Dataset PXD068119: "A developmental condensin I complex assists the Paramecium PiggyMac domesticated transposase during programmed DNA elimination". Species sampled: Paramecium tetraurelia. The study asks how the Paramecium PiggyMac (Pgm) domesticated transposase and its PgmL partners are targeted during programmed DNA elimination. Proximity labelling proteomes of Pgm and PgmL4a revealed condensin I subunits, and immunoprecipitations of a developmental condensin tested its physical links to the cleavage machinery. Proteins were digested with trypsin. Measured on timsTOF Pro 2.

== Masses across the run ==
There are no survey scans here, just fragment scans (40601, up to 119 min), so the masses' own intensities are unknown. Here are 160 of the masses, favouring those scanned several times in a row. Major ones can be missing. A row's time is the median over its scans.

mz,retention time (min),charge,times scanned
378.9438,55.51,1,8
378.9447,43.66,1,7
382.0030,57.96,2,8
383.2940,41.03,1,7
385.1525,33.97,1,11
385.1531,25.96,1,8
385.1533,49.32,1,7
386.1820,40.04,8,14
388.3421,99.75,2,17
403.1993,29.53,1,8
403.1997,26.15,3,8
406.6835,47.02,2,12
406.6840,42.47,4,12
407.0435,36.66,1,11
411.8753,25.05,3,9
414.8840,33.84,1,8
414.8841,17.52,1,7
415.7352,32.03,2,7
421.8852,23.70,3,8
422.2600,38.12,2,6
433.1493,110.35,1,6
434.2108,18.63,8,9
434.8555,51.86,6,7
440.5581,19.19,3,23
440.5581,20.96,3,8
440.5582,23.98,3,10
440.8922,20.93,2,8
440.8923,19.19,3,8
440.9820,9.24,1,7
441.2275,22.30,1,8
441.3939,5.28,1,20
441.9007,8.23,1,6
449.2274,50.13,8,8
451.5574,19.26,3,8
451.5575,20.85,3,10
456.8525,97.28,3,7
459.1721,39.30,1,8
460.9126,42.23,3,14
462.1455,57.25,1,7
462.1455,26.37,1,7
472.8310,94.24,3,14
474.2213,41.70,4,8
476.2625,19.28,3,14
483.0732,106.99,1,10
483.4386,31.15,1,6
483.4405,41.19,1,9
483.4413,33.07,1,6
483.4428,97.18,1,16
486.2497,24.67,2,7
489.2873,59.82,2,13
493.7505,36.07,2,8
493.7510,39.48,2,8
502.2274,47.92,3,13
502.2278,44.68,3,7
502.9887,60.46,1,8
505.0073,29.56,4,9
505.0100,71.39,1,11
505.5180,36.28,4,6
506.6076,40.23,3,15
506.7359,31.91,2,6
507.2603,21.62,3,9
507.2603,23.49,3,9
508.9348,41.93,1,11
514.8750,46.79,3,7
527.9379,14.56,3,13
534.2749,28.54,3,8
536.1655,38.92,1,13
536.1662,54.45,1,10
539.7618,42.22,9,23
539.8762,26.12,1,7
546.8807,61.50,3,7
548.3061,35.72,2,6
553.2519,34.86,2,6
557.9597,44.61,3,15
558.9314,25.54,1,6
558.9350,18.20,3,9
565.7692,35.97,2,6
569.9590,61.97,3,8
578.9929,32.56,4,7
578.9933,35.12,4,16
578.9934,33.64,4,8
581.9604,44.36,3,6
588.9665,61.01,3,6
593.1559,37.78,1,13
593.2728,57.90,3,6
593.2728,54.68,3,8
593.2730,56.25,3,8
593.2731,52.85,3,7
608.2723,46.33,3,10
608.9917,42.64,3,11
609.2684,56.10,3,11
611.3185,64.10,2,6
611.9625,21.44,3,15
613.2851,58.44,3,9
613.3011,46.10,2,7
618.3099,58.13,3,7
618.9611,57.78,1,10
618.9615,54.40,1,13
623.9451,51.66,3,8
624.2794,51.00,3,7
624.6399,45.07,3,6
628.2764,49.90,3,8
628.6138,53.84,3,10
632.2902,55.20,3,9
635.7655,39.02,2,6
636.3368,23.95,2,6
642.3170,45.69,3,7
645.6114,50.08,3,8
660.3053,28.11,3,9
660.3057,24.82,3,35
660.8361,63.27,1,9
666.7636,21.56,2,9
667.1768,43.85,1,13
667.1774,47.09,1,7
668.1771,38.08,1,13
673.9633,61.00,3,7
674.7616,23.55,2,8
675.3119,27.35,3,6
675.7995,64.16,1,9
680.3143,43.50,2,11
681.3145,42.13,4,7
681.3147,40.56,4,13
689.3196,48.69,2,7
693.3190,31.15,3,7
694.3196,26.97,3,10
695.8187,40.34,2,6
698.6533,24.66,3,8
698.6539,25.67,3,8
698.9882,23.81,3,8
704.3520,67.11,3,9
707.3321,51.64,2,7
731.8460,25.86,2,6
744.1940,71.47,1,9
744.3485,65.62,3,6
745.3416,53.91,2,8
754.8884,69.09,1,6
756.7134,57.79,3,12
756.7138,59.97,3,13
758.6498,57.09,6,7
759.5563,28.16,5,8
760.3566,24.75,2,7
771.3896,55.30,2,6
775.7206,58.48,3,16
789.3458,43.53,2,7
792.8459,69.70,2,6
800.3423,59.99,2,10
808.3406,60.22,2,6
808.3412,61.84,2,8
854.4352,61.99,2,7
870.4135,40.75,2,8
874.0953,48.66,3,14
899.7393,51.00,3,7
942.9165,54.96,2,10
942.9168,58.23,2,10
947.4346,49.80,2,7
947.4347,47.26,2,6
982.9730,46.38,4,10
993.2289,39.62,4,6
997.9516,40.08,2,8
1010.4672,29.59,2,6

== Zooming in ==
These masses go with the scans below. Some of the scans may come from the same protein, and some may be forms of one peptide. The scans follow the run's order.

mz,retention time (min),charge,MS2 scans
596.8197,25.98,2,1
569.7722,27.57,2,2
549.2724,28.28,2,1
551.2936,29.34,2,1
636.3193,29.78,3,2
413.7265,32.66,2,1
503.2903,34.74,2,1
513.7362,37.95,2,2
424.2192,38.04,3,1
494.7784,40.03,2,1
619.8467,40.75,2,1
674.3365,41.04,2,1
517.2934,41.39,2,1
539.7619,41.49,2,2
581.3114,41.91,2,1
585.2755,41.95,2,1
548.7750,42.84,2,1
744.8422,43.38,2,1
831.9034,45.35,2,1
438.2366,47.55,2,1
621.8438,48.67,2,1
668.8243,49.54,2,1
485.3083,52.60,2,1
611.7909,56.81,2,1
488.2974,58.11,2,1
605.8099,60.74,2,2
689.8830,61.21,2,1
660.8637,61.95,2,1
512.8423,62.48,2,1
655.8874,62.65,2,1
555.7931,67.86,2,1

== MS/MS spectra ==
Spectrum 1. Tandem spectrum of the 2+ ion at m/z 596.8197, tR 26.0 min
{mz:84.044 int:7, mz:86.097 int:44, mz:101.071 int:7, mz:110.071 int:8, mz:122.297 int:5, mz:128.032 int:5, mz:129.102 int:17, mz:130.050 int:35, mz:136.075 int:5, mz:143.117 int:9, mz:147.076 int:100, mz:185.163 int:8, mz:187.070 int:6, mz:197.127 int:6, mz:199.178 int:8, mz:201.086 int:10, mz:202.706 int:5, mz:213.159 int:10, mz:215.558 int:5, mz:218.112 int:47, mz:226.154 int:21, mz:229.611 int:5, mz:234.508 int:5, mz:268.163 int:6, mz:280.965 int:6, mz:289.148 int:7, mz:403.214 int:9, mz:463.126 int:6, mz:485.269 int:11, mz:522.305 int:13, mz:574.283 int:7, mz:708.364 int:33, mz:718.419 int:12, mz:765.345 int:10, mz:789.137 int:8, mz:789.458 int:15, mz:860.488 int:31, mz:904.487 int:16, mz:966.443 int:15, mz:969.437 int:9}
Peptide candidates:
1. DAPKPQAPVAAQ (prob. 99%)
Peaks accounted for: y1 at 147.076 | y2 at 218.112 | y3 at 289.148 | y5 at 485.269 | b2 at 187.070 | b7 at 708.364 | b8²⁺ at 403.214 | b9 at 904.487 | y1-NH3 at 130.050 | y2-NH3 at 201.086 | internal PV at 197.127 | internal PK at 226.154 | internal APV at 268.163 | internal PKPQA at 522.305 | immonium Q-NH3 at 84.044 | immonium Q at 101.071

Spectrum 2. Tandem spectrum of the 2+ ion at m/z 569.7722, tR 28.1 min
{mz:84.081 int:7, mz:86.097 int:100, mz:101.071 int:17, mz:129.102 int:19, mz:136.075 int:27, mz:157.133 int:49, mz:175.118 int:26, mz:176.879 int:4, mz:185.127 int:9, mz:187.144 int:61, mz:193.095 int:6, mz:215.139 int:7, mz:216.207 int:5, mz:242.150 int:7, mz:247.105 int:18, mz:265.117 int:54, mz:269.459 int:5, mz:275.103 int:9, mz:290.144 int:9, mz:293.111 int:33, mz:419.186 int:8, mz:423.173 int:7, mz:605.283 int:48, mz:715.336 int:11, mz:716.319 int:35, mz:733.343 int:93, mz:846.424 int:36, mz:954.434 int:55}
Peptide candidates:
1. EYIQSVEDR (prob. 99%)
Peaks accounted for: y1 at 175.118 | y2 at 290.144 | y3 at 419.186 | y5 at 605.283 | y6 at 733.343 | y7 at 846.424 | b2 at 293.111 | y6-H2O at 715.336 | y6-NH3 at 716.319 | b2-H2O at 275.103 | a2 at 265.117 | internal IQ at 242.150 | immonium L/I at 86.097 | immonium Q at 101.071 | immonium Y at 136.075

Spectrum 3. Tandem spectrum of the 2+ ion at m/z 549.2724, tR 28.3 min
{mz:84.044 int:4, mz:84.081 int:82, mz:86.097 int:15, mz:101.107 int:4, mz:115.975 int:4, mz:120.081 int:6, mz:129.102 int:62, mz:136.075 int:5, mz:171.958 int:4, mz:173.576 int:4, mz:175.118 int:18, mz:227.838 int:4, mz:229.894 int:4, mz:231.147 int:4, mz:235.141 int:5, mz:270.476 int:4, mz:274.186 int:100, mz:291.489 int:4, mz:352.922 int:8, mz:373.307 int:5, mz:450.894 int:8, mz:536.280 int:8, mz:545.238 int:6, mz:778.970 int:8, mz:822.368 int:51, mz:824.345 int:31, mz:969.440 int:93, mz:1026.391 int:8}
Peptide candidates:
1. KFGNDFDVR (prob. 99%)
Peaks accounted for: y1 at 175.118 | y2 at 274.186 | y4 at 536.280 | y7 at 822.368 | y8 at 969.440 | b7 at 824.345 | b5-NH3 at 545.238 | a1 at 101.107 | immonium K-NH3 at 84.081 | immonium F at 120.081

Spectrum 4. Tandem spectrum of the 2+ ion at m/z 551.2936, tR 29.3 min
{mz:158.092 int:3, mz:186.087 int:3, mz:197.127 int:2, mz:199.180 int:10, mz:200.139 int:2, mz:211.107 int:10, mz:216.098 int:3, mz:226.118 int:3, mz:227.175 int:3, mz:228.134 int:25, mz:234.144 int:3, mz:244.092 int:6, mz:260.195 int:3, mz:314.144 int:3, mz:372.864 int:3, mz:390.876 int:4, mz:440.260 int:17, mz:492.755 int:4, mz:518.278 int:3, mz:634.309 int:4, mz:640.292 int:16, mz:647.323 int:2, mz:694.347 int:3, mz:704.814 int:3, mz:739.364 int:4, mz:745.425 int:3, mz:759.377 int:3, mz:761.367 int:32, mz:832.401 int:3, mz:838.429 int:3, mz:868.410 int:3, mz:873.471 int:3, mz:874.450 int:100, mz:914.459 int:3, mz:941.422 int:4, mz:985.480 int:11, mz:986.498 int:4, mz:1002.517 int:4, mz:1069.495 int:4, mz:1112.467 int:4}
Peptide candidates:
1. VQINEEEIK (prob. 99%)
Peaks accounted for: y2 at 260.195 | y4 at 518.278 | y5 at 647.323 | y6 at 761.367 | y7 at 874.450 | y8 at 1002.517 | b2 at 228.134 | y8-NH3 at 985.480 | y8-H2O²⁺ at 492.755 | b2-NH3 at 211.107 | a2 at 200.139 | internal NE-CO at 216.098 | internal NE at 244.092

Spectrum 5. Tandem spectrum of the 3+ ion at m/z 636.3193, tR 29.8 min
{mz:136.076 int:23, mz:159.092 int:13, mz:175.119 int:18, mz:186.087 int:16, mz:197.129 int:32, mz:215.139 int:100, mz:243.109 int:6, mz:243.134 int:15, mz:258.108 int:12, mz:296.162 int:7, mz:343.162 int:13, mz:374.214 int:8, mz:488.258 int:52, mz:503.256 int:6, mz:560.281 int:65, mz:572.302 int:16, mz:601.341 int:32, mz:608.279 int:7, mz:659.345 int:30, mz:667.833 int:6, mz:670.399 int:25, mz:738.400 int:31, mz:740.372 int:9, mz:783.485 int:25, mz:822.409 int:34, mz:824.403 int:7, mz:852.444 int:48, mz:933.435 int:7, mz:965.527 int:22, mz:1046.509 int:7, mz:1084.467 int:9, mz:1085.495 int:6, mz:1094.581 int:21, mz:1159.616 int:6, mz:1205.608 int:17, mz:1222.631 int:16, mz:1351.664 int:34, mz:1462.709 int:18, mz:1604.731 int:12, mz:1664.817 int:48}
Peptide candidates:
1. EIANQEQELNHINAQR (prob. 99%)
Peaks accounted for: y1 at 175.119 | y3 at 374.214 | y4 at 488.258 | y5 at 601.341 | y6 at 738.400 | y7 at 852.444 | y8 at 965.527 | y10 at 1222.631 | y11 at 1351.664 | y12²⁺ at 740.372 | y14 at 1664.817 | b2 at 243.134 | y10-NH3 at 1205.608 | y12-NH3 at 1462.709 | y14-NH3²⁺ at 824.403 | b3-H2O at 296.162 | a2 at 215.139 | internal AN at 186.087 | internal NQ at 243.109 | internal QE at 258.108

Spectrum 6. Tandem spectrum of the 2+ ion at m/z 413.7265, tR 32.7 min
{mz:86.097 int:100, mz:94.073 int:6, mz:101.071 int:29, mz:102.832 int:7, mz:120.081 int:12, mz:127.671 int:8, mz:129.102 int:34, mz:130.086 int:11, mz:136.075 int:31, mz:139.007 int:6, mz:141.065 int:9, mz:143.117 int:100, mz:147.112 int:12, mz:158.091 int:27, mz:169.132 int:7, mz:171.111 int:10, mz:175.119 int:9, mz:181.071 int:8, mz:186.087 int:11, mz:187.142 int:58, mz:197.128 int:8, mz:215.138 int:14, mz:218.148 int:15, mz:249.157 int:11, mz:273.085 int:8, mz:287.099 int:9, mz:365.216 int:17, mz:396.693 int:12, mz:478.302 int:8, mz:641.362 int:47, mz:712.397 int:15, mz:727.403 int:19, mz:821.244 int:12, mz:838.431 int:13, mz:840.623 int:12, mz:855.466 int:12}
Peptide candidates:
1. NAYIFAK (prob. 99%)
Peaks accounted for: y1 at 147.112 | y2 at 218.148 | y3 at 365.216 | y4 at 478.302 | y5 at 641.362 | y6 at 712.397 | b2 at 186.087 | y1-H2O at 129.102 | y1-NH3 at 130.086 | a2 at 158.091 | immonium L/I at 86.097 | immonium F at 120.081 | immonium Y at 136.075

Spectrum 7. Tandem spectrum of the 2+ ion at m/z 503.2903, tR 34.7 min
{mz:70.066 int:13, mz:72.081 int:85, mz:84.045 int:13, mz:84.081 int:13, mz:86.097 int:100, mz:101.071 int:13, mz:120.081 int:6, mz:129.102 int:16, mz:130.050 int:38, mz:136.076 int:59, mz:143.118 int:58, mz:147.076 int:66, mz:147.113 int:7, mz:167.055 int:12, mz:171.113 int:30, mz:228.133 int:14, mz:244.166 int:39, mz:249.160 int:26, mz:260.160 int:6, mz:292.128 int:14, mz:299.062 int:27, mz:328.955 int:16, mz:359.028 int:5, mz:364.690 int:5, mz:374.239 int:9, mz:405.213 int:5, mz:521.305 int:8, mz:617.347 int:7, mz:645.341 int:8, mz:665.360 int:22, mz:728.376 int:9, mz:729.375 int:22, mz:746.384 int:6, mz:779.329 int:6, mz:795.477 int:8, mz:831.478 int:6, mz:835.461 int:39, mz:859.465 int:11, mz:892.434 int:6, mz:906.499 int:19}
Peptide candidates:
1. VAGLYQINK (prob. 98%)
Peaks accounted for: y1 at 147.113 | y3 at 374.239 | y5 at 665.360 | y7 at 835.461 | y8 at 906.499 | b2 at 171.113 | b3 at 228.133 | b8 at 859.465 | y1-H2O at 129.102 | a2 at 143.118 | internal YQ at 292.128 | internal LYQ at 405.213 | immonium V at 72.081 | immonium Q-NH3 at 84.045 | immonium K-NH3 at 84.081 | immonium L/I at 86.097 | immonium Q at 101.071 | immonium Y at 136.076

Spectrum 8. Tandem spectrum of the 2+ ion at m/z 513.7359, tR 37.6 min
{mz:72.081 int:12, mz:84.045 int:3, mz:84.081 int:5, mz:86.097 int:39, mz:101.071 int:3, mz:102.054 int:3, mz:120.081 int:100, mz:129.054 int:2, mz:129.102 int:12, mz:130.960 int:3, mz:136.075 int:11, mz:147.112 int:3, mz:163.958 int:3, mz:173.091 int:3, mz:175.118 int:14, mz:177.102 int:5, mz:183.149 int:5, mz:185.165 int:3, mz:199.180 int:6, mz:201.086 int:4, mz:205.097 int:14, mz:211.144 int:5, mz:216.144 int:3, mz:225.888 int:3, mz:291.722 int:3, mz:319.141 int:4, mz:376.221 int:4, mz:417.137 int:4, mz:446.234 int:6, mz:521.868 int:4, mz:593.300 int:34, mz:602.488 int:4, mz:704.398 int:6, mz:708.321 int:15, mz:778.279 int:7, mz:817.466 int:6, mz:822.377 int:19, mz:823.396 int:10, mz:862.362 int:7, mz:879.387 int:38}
Peptide candidates:
1. FGNDFD(+57.02)VR (prob. 75%)
Peaks accounted for: y1 at 175.118 | y3 at 446.234 | y4 at 593.300 | y5 at 708.321 | y6 at 822.377 | y7 at 879.387 | b2 at 205.097 | b3 at 319.141 | y7-NH3 at 862.362 | b4-NH3 at 417.137 | a2 at 177.102 | immonium V at 72.081 | immonium F at 120.081

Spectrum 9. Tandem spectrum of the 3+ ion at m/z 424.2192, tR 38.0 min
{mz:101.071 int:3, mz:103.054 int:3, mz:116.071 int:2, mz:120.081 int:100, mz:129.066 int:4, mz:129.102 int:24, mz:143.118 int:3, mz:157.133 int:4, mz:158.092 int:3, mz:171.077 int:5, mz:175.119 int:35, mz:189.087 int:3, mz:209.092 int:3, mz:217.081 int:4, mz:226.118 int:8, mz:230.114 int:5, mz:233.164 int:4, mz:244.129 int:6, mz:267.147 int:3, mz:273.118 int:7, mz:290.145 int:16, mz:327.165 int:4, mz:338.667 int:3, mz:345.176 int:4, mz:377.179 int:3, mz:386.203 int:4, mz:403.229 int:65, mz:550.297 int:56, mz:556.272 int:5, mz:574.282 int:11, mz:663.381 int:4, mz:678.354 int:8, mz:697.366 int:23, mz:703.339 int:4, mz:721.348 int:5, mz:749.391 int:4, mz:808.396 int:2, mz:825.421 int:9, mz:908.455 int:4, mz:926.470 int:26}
Peptide candidates:
1. TDKTQFFLDR (prob. 99%)
Peaks accounted for: y1 at 175.119 | y2 at 290.145 | y3 at 403.229 | y4 at 550.297 | y5 at 697.366 | y6 at 825.421 | y7 at 926.470 | b2 at 217.081 | b3 at 345.176 | b5 at 574.282 | b6 at 721.348 | y1-NH3 at 158.092 | y2-NH3 at 273.118 | y3-NH3 at 386.203 | y6-NH3 at 808.396 | y7-H2O at 908.455 | b3-H2O at 327.165 | b5-H2O at 556.272 | b6-H2O at 703.339 | a2 at 189.087 | internal TQ at 230.114 | internal DK at 244.129 | internal TQF at 377.179 | immonium Q at 101.071 | immonium F at 120.081

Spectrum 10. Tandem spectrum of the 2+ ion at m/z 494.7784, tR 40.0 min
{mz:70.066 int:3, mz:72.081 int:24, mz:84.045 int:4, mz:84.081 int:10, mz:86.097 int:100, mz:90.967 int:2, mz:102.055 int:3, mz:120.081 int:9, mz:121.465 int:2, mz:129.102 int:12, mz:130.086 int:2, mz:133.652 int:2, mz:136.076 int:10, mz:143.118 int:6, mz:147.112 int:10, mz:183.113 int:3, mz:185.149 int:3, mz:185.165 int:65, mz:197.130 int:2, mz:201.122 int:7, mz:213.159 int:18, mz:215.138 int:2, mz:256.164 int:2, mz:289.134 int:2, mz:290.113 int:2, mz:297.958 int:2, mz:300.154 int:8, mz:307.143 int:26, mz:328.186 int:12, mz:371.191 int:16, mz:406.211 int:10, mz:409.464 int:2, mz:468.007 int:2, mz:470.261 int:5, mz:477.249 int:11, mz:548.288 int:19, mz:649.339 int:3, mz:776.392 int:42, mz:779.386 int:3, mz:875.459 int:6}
Peptide candidates:
1. IVDIAAVC(+57.02)K (prob. 99%)
Peaks accounted for: y1 at 147.112 | y2 at 307.143 | y3 at 406.211 | y4 at 477.249 | y5 at 548.288 | y7 at 776.392 | y8 at 875.459 | b2 at 213.159 | b3 at 328.186 | y1-H2O at 129.102 | y1-NH3 at 130.086 | y2-H2O at 289.134 | y2-NH3 at 290.113 | a2 at 185.165 | internal IAA at 256.164 | internal DIA at 300.154 | internal DIAA at 371.191 | immonium V at 72.081 | immonium K-NH3 at 84.081 | immonium L/I at 86.097

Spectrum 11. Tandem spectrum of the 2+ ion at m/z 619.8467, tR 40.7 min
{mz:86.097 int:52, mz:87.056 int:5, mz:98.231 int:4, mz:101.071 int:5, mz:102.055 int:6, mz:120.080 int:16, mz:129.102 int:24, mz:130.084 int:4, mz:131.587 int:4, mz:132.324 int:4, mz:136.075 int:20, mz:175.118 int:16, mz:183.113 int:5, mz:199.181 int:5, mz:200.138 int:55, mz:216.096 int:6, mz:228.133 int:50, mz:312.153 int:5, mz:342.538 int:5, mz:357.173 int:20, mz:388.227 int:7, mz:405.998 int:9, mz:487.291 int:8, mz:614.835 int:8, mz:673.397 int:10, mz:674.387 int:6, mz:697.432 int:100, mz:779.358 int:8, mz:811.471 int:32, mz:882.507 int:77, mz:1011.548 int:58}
Peptide candidates:
1. NLEANPIVVNR (prob. 99%)
Peaks accounted for: y1 at 175.118 | y3 at 388.227 | y4 at 487.291 | y6 at 697.432 | y7 at 811.471 | y8 at 882.507 | y9 at 1011.548 | b2 at 228.133 | b3 at 357.173 | a1 at 87.056 | a2 at 200.138 | immonium L/I at 86.097 | immonium E at 102.055

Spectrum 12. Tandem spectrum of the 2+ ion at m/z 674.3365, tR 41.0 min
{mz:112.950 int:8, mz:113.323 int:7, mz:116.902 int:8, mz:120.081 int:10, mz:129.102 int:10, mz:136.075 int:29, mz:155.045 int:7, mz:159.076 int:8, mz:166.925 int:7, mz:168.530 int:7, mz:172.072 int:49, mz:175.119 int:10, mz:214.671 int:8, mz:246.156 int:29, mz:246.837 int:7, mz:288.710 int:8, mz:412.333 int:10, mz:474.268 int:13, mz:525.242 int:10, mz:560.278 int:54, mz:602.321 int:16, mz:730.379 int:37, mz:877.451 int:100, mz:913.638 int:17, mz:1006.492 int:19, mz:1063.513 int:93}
Peptide candidates:
1. GNLGEFQQEVAR (prob. 99%)
Peaks accounted for: y1 at 175.119 | y2 at 246.156 | y4 at 474.268 | y5 at 602.321 | y6 at 730.379 | y7 at 877.451 | y8 at 1006.492 | y9 at 1063.513 | b2 at 172.072 | b2-NH3 at 155.045 | immonium F at 120.081

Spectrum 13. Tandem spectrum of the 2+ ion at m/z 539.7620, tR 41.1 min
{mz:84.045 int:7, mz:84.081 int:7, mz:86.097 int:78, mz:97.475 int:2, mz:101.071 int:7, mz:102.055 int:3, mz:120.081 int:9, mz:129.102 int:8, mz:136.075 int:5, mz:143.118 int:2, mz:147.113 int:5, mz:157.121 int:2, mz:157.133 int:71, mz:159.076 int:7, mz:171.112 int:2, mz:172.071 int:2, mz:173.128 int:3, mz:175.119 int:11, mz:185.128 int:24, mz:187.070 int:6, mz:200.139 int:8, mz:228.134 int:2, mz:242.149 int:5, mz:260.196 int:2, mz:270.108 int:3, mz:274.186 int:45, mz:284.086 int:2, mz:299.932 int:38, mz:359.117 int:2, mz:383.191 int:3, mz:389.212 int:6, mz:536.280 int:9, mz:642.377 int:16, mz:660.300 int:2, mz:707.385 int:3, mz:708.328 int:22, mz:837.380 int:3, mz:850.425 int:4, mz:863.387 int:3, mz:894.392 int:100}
Peptide candidates:
1. ALGED(+57.02)FDVR (prob. 75%)
Peaks accounted for: y1 at 175.119 | y2 at 274.186 | y3 at 389.212 | y4 at 536.280 | y5 at 708.328 | y6 at 837.380 | y7 at 894.392 | b2 at 185.128 | b3 at 242.149 | a2 at 157.133 | internal LG-CO at 143.118 | internal GE-CO at 159.076 | internal LG at 171.112 | internal GE at 187.070 | internal GED(+57.02) at 359.117 | immonium E-H2O at 84.045 | immonium L/I at 86.097 | immonium E at 102.055 | immonium F at 120.081

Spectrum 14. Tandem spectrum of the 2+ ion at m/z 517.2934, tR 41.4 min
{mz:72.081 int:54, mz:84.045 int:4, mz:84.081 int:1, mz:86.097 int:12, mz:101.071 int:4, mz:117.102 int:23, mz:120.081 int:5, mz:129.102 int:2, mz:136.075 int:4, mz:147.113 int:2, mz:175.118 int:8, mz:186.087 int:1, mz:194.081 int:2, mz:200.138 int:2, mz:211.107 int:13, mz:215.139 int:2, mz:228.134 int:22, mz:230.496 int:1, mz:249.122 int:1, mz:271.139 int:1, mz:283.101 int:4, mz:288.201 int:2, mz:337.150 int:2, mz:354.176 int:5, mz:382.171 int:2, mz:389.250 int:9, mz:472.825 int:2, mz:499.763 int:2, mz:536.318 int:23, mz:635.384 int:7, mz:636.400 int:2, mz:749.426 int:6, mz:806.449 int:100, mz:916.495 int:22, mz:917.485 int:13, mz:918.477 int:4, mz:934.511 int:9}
Peptide candidates:
1. VQGNVFTIR (prob. 99%)
Peaks accounted for: y1 at 175.118 | y2 at 288.201 | y3 at 389.250 | y4 at 536.318 | y5 at 635.384 | y6 at 749.426 | y7 at 806.449 | y8 at 934.511 | b2 at 228.134 | y8-H2O at 916.495 | y8-NH3 at 917.485 | b2-NH3 at 211.107 | b4-NH3 at 382.171 | a2 at 200.138 | internal QG at 186.087 | internal TI at 215.139 | internal FT at 249.122 | internal GNV at 271.139 | immonium V at 72.081 | immonium Q-NH3 at 84.045 | immonium L/I at 86.097 | immonium Q at 101.071 | immonium F at 120.081

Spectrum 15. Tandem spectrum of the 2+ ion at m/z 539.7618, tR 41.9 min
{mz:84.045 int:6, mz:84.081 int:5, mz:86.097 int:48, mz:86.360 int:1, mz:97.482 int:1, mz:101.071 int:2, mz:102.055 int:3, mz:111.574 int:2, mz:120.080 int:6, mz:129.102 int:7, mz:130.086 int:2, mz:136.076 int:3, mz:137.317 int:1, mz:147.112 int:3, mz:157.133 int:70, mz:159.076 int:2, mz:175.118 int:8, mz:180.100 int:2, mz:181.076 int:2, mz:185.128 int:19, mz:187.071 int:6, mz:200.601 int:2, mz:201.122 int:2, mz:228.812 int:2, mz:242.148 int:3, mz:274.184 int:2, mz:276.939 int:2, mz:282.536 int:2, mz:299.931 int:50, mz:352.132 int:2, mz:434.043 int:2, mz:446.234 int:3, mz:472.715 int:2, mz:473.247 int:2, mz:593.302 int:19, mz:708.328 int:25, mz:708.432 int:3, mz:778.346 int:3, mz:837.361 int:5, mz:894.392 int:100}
Peptide candidates:
1. ALGEDFD(+57.02)VR (prob. 90%)
Peaks accounted for: y1 at 175.118 | y2 at 274.184 | y3 at 446.234 | y4 at 593.302 | y5 at 708.328 | y7 at 894.392 | b2 at 185.128 | b3 at 242.148 | a2 at 157.133 | internal GE-CO at 159.076 | internal GE at 187.071 | immonium E-H2O at 84.045 | immonium L/I at 86.097 | immonium E at 102.055 | immonium F at 120.080

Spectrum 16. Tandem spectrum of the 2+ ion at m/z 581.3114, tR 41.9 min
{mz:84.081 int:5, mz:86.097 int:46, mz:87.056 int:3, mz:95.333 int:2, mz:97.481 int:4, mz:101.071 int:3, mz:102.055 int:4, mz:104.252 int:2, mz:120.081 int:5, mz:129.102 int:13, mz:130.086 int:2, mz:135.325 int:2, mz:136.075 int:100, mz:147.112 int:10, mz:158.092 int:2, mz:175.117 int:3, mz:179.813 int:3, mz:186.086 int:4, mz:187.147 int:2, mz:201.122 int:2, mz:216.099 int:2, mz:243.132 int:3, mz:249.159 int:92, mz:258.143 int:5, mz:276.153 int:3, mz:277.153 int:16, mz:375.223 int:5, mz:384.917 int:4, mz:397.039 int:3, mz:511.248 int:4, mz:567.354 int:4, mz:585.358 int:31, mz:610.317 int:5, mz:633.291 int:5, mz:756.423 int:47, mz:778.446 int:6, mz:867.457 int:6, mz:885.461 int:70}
Peptide candidates:
1. YLEGNPLVEK (prob. 99%)
Peaks accounted for: y1 at 147.112 | y2 at 276.153 | y3 at 375.223 | y5 at 585.358 | y7 at 756.423 | y8 at 885.461 | b2 at 277.153 | y1-H2O at 129.102 | y1-NH3 at 130.086 | y2-H2O at 258.143 | y5-H2O at 567.354 | y8-H2O at 867.457 | a2 at 249.159 | internal LE at 243.132 | immonium K-NH3 at 84.081 | immonium L/I at 86.097 | immonium N at 87.056 | immonium E at 102.055 | immonium Y at 136.075

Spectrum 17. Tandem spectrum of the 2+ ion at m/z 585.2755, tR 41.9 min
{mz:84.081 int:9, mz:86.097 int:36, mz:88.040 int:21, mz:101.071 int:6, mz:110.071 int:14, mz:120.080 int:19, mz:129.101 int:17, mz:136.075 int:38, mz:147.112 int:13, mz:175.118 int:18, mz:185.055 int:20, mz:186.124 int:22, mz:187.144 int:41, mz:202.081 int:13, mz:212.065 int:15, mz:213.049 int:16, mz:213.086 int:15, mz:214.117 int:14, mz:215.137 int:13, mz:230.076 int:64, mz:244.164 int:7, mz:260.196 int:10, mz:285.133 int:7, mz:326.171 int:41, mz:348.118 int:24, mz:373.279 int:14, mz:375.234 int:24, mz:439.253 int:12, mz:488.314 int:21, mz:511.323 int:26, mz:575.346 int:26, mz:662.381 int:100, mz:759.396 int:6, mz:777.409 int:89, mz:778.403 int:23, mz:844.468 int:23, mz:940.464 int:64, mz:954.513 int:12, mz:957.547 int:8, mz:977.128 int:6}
Peptide candidates:
1. DNYDSSLSLR (prob. 99%)
Peaks accounted for: y1 at 175.118 | y3 at 375.234 | y4 at 488.314 | y5 at 575.346 | y6 at 662.381 | y7 at 777.409 | y8 at 940.464 | b2 at 230.076 | y7-H2O at 759.396 | b2-H2O at 212.065 | b2-NH3 at 213.049 | a1 at 88.040 | a2 at 202.081 | immonium L/I at 86.097 | immonium Y at 136.075

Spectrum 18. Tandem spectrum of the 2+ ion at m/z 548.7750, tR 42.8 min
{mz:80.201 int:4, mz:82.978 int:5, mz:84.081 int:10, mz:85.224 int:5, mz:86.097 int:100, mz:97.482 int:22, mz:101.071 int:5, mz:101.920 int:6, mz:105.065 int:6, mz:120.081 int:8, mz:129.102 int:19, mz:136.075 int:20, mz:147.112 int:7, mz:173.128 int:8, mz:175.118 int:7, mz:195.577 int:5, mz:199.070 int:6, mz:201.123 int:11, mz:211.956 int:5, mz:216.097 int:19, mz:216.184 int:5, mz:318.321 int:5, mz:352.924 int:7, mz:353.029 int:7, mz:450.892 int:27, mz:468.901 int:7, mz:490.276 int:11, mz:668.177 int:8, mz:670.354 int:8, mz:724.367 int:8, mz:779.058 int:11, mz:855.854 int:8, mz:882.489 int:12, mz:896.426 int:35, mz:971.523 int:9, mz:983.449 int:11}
Peptide candidates:
1. ISGDYAAPFR (prob. 98%)
Peaks accounted for: y1 at 175.118 | y4 at 490.276 | y6 at 724.367 | y8 at 896.426 | y9 at 983.449 | b2 at 201.123 | a2 at 173.128 | immonium L/I at 86.097 | immonium F at 120.081 | immonium Y at 136.075

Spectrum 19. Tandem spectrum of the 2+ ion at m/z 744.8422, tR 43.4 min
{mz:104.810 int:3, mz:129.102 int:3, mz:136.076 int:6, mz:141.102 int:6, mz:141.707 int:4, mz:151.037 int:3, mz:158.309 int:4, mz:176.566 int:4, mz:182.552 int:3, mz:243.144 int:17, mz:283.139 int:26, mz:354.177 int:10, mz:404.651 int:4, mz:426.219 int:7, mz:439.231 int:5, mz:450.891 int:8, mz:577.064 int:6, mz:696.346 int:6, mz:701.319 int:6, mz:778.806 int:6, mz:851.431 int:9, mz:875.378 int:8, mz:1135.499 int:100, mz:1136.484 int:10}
Peptide candidates:
1. APGQPYSSFDYTR (prob. 90%)
Peaks accounted for: y3 at 439.231 | y7 at 875.378 | y9 at 1135.499 | b4 at 354.177 | b7 at 701.319 | a2 at 141.102 | internal PGQ at 283.139 | immonium Y at 136.076

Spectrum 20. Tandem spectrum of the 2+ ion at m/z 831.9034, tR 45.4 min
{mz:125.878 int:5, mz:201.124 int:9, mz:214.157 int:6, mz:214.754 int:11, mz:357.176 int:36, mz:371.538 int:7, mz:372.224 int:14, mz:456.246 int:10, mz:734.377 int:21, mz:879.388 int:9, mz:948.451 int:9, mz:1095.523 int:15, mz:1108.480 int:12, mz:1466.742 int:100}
Peptide candidates:
1. DLQVVQTYDENNPK (prob. 90%)
Peaks accounted for: y7 at 879.388 | y9 at 1108.480 | b3 at 357.176 | b4 at 456.246 | a2 at 201.124

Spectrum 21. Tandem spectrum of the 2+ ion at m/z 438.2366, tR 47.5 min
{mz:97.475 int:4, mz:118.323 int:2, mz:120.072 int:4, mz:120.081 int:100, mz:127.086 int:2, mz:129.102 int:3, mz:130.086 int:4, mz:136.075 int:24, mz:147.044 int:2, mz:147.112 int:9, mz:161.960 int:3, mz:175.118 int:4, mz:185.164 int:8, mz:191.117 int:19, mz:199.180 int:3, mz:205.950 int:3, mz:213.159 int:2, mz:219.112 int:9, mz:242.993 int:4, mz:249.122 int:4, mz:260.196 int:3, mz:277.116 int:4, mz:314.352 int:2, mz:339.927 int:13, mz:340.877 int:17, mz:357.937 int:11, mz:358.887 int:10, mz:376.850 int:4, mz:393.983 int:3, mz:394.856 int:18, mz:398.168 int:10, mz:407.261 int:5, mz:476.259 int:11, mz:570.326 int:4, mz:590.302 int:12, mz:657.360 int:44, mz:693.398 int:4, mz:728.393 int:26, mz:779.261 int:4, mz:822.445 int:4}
Peptide candidates:
1. FASYFIK (prob. 99%)
Peaks accounted for: y1 at 147.112 | y2 at 260.196 | y3 at 407.261 | y4 at 570.326 | y5 at 657.360 | y6 at 728.393 | b2 at 219.112 | y1-H2O at 129.102 | y1-NH3 at 130.086 | a2 at 191.117 | internal SYF at 398.168 | immonium F at 120.081 | immonium Y at 136.075

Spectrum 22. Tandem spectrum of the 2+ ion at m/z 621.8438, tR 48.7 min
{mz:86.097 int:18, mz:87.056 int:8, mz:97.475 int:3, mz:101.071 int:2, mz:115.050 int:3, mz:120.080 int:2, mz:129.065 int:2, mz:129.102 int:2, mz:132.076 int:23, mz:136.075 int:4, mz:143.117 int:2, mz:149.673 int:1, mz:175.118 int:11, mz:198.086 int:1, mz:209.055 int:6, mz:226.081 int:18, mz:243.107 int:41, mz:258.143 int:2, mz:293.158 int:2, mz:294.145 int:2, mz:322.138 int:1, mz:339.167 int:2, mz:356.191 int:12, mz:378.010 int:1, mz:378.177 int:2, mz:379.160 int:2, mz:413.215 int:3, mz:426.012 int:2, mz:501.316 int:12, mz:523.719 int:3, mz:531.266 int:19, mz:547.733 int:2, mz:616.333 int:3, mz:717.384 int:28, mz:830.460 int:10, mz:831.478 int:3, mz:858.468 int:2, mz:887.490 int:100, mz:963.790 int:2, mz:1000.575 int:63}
Peptide candidates:
1. NQLGITDNLVR (prob. 99%)
Peaks accounted for: y1 at 175.118 | y4 at 501.316 | y5 at 616.333 | y6 at 717.384 | y7 at 830.460 | y8 at 887.490 | y9 at 1000.575 | b2 at 243.107 | b3 at 356.191 | b4 at 413.215 | b2-NH3 at 226.081 | b3-NH3 at 339.167 | a1 at 87.056 | immonium L/I at 86.097 | immonium Q at 101.071

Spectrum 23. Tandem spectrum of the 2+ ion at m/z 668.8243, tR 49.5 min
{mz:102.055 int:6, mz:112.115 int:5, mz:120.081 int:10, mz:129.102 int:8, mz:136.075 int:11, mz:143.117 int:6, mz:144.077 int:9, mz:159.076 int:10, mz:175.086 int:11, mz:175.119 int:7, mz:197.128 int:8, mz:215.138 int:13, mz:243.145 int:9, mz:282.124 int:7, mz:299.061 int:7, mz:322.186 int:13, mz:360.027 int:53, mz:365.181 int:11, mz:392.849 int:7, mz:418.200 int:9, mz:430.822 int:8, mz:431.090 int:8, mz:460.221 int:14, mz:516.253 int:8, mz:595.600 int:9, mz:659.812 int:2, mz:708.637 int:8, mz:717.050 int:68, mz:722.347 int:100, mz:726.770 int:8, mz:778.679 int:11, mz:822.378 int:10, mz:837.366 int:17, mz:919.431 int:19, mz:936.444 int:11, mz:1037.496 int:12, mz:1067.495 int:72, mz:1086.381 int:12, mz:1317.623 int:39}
Peptide candidates:
1. EIGTVDPTSDFR (prob. 90%)
Peaks accounted for: y1 at 175.119 | y2 at 322.186 | y6 at 722.347 | y7 at 837.366 | y8 at 936.444 | y9 at 1037.496 | y8-NH3 at 919.431 | a1 at 102.055 | a2 at 215.138 | prec-H2O²⁺ at 659.812 | immonium F at 120.081

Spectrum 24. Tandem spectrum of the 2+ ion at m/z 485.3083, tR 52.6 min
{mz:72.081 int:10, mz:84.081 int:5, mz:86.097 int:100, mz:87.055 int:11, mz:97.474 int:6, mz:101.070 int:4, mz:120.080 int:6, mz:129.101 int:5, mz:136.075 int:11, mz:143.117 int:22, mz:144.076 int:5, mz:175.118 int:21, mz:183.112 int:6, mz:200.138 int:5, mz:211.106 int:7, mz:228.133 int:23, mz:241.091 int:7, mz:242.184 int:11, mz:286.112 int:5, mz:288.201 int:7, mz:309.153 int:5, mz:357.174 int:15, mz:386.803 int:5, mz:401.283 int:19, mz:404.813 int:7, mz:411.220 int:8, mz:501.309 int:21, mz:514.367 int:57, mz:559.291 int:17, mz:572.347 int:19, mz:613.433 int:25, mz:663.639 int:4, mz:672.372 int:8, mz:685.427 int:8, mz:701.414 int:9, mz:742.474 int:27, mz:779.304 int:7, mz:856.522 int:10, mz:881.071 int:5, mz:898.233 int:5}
Peptide candidates:
1. LNEVILLR (prob. 95%)
Peaks accounted for: y1 at 175.118 | y2 at 288.201 | y3 at 401.283 | y4 at 514.367 | y5 at 613.433 | y6 at 742.474 | y7 at 856.522 | b2 at 228.133 | b3 at 357.174 | b2-NH3 at 211.106 | a2 at 200.138 | immonium V at 72.081 | immonium L/I at 86.097 | immonium N at 87.055

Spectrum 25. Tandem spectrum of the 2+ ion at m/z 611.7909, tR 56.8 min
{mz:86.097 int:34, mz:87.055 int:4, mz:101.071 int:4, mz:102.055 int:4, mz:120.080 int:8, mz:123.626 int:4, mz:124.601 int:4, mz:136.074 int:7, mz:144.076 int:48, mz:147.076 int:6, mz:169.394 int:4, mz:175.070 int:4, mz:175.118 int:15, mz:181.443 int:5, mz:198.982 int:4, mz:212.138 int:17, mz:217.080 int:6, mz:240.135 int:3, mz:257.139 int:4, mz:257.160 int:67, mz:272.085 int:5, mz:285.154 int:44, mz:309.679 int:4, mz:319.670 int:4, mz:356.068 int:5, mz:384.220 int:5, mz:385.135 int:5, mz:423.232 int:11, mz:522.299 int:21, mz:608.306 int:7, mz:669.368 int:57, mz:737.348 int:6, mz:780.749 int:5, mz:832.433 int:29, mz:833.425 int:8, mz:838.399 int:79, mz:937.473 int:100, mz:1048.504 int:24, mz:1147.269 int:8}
Peptide candidates:
1. SSDTYFVFTR (prob. 99%)
Peaks accounted for: y1 at 175.118 | y3 at 423.232 | y4 at 522.299 | y5 at 669.368 | y6 at 832.433 | y8 at 1048.504 | b2 at 175.070 | b3-H2O at 272.085 | a2 at 147.076 | immonium F at 120.080 | immonium Y at 136.074

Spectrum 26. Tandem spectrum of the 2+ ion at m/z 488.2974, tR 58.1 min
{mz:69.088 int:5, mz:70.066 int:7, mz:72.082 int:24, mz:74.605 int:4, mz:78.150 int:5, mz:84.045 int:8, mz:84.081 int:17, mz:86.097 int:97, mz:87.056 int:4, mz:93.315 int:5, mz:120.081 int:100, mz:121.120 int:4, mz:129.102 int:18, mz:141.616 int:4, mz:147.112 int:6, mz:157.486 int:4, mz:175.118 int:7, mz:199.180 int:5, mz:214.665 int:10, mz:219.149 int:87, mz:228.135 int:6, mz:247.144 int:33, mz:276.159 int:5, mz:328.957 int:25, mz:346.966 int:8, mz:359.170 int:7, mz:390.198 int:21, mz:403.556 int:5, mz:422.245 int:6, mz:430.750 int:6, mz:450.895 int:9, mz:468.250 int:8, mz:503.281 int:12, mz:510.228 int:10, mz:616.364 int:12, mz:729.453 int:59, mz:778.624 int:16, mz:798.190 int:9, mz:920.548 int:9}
Peptide candidates:
1. FVLLLNEK (prob. 99%)
Peaks accounted for: y1 at 147.112 | y3 at 390.198 | y4 at 503.281 | y5 at 616.364 | y6 at 729.453 | b2 at 247.144 | y1-H2O at 129.102 | a2 at 219.149 | internal LN at 228.135 | immonium V at 72.082 | immonium E-H2O at 84.045 | immonium K-NH3 at 84.081 | immonium L/I at 86.097 | immonium N at 87.056 | immonium F at 120.081

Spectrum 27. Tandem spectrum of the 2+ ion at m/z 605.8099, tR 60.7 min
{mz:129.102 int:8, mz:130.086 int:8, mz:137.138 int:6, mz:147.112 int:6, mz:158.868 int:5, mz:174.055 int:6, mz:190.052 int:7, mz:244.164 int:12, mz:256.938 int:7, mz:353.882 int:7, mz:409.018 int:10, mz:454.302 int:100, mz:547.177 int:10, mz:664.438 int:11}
Peptide candidates:
1. (+42.01)-M(+15.99)DQNPIPLPK (prob. 99%)
Peaks accounted for: y1 at 147.112 | y2 at 244.164 | y4 at 454.302 | y6 at 664.438 | b1 at 190.052 | b4 at 547.177 | y1-H2O at 129.102 | y1-NH3 at 130.086

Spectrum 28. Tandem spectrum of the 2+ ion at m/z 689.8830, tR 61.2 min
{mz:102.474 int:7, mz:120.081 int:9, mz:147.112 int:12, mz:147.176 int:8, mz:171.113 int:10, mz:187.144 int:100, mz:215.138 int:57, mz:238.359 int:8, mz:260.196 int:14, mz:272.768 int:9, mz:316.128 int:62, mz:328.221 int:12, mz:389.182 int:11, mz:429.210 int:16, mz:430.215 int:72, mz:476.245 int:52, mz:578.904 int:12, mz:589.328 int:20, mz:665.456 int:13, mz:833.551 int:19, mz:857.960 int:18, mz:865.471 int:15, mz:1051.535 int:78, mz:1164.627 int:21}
Peptide candidates:
1. TLLGEYIISQNK (prob. 99%)
Peaks accounted for: y1 at 147.112 | y4 at 476.245 | y5 at 589.328 | y7 at 865.471 | y9 at 1051.535 | y10 at 1164.627 | b2 at 215.138 | b3 at 328.221 | a2 at 187.144 | internal LG at 171.113

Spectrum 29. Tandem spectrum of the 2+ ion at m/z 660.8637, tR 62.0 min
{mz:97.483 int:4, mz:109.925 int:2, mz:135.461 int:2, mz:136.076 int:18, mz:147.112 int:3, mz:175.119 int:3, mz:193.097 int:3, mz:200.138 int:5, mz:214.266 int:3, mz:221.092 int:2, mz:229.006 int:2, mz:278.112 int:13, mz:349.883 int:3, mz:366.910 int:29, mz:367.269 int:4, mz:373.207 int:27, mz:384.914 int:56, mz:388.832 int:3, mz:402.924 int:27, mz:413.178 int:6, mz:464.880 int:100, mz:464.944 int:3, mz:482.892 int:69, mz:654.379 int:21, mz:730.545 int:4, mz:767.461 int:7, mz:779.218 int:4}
Peptide candidates:
1. YGGYIIPAIPEK (prob. 99%)
Peaks accounted for: y1 at 147.112 | y3 at 373.207 | y6 at 654.379 | y7 at 767.461 | b2 at 221.092 | b3 at 278.112 | a2 at 193.097 | immonium Y at 136.076

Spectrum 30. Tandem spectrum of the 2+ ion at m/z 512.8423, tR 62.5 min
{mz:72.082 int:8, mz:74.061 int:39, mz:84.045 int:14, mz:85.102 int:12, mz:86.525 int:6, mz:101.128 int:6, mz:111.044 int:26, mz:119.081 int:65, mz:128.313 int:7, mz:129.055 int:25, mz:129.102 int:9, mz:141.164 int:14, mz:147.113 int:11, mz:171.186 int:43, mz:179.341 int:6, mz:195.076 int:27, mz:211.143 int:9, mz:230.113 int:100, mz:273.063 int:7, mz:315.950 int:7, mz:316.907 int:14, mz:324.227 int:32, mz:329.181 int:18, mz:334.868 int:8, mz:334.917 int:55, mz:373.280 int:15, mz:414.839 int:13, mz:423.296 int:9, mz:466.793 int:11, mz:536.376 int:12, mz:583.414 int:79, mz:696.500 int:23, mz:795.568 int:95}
Peptide candidates:
1. TQVLPILIK (prob. 99%)
Peaks accounted for: y1 at 147.113 | y3 at 373.280 | y5 at 583.414 | y6 at 696.500 | y7 at 795.568 | b2 at 230.113 | b3 at 329.181 | y1-H2O at 129.102 | a1 at 74.061 | internal LP at 211.143 | internal LPI at 324.227 | internal VLPI at 423.296 | immonium V at 72.082 | immonium Q-NH3 at 84.045

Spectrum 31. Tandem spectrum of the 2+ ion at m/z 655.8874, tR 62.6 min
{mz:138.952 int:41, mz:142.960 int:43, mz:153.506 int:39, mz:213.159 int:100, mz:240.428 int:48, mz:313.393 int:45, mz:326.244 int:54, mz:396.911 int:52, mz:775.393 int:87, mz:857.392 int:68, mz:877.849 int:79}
Peptide candidates:
1. VLLPILNSEQGK (prob. 80%)
Peaks accounted for: y7 at 775.393 | b2 at 213.159 | b3 at 326.244

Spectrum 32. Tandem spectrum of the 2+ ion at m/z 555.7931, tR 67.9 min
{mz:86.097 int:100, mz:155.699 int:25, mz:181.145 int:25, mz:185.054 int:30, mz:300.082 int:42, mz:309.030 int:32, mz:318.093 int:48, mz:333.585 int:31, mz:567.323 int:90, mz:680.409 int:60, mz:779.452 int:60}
Peptide candidates:
1. DSDIIGILHQ (prob. 90%)
Peaks accounted for: y5 at 567.323 | y6 at 680.409 | b3 at 318.093 | b2-H2O at 185.054 | b3-H2O at 300.082 | immonium L/I at 86.097

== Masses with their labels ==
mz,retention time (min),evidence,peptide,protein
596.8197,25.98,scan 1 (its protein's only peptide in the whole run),DAPKPQAPVAAQ,40S ribosomal protein S26 (A0D870) (rests on one peptide)
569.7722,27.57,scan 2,EYIQSVEDR,succinate dehydrogenase (A0DM52)
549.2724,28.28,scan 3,KFGNDFDVR,KdB2
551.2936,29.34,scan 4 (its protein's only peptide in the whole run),VQINEEEIK,Uncharacterized protein (A0DTT1) (rests on one peptide)
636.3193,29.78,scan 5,EIANQEQELNHINAQR,Uncharacterized protein (A0C1P1)
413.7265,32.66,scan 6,NAYIFAK,cystathionine gamma-lyase (A0BJI2)
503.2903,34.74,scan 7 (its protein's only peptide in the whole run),VAGLYQINK,DNA/RNA-binding protein Alba-like domain-containing protein (A0E244) (rests on one peptide)
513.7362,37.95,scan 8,FGNDFD(+57.02)VR (uncertain),"KdB2, if the peptide is right"
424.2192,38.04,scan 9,TDKTQFFLDR,KdB2
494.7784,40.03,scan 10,IVDIAAVC(+57.02)K,cystathionine gamma-lyase (A0BJI2)
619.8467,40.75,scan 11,NLEANPIVVNR,Protein kinase domain-containing protein (A0C2T2)
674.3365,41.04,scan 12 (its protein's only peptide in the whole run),GNLGEFQQEVAR,PCI domain-containing protein (A0BUN6) (rests on one peptide)
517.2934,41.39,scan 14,VQGNVFTIR,KdB2
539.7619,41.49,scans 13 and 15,ALGEDFD(+57.02)VR,KdB2
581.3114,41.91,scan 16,YLEGNPLVEK,cystathionine gamma-lyase (A0BJI2)
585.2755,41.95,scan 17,DNYDSSLSLR,succinate dehydrogenase (A0DM52)
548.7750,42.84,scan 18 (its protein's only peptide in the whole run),ISGDYAAPFR,MHD domain-containing protein (A0BJZ5) (rests on one peptide)
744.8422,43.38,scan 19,APGQPYSSFDYTR,cystathionine gamma-lyase (A0BJI2)
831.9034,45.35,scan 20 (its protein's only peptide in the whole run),DLQVVQTYDENNPK,PTMB.440 (rests on one peptide)
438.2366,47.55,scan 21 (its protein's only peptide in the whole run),FASYFIK,Uncharacterized protein (A0ECM9) (rests on one peptide)
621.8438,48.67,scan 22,NQLGITDNLVR,cystathionine gamma-lyase (A0BJI2)
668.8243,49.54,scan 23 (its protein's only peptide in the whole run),EIGTVDPTSDFR,Ku domain-containing protein (A0BLP5) (rests on one peptide)
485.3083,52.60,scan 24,LNEVILLR,Spindle assembly abnormal protein 6 N-terminal domain-containing protein (A0BK43)
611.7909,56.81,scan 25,SSDTYFVFTR,Poly [ADP-ribose] polymerase (A0CA47)
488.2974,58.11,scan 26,FVLLLNEK,Spindle assembly abnormal protein 6 N-terminal domain-containing protein (A0BK43)
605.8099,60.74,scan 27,(+42.01)-M(+15.99)DQNPIPLPK,Xaa-Pro dipeptidase (A0CRF9)
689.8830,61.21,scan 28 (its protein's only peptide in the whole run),TLLGEYIISQNK,Leucine carboxyl methyltransferase 1 (A0E5E3) (rests on one peptide)
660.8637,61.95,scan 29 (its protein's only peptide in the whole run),YGGYIIPAIPEK,PX domain-containing protein (A0CL01) (rests on one peptide)
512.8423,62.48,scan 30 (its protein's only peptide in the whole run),TQVLPILIK,Uncharacterized protein (A0EHA4) (rests on one peptide)
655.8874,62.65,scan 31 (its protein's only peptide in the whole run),VLLPILNSEQGK (uncertain),"UBC core domain-containing protein (A0C6M6), if the peptide is right (rests on one peptide)"
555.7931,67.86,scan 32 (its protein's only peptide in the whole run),DSDIIGILHQ,10 kDa chaperonin (A0DZR7) (rests on one peptide)

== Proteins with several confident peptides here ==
- Scans 2 and 17: 2 peptides of succinate dehydrogenase (GSPATT00018337001, A0DM52). These scans cover residues 104-113 and 191-199 of its 305 residues.
- Scans 3, 9, 14 and 15: 4 peptides of Chromosome undetermined scaffold_20, whole genome shotgun sequence (KdB2, Q3SD85). These scans cover residues 31-39, 81-89 and 205-223 of its 315 residues. Scans 8 and 13 may belong here too.
- Scans 6, 10, 16, 19 and 22: 5 peptides of cystathionine gamma-lyase (GSPATT00029327001, A0BJI2). These scans cover residues 50-62, 167-175, 272-288 and 365-375 of its 398 residues.
- Scans 24 and 26: 2 peptides of Spindle assembly abnormal protein 6 N-terminal domain-containing protein (GSPATT00029540001, A0BK43). These scans cover residues 128-135 and 204-211 of its 297 residues.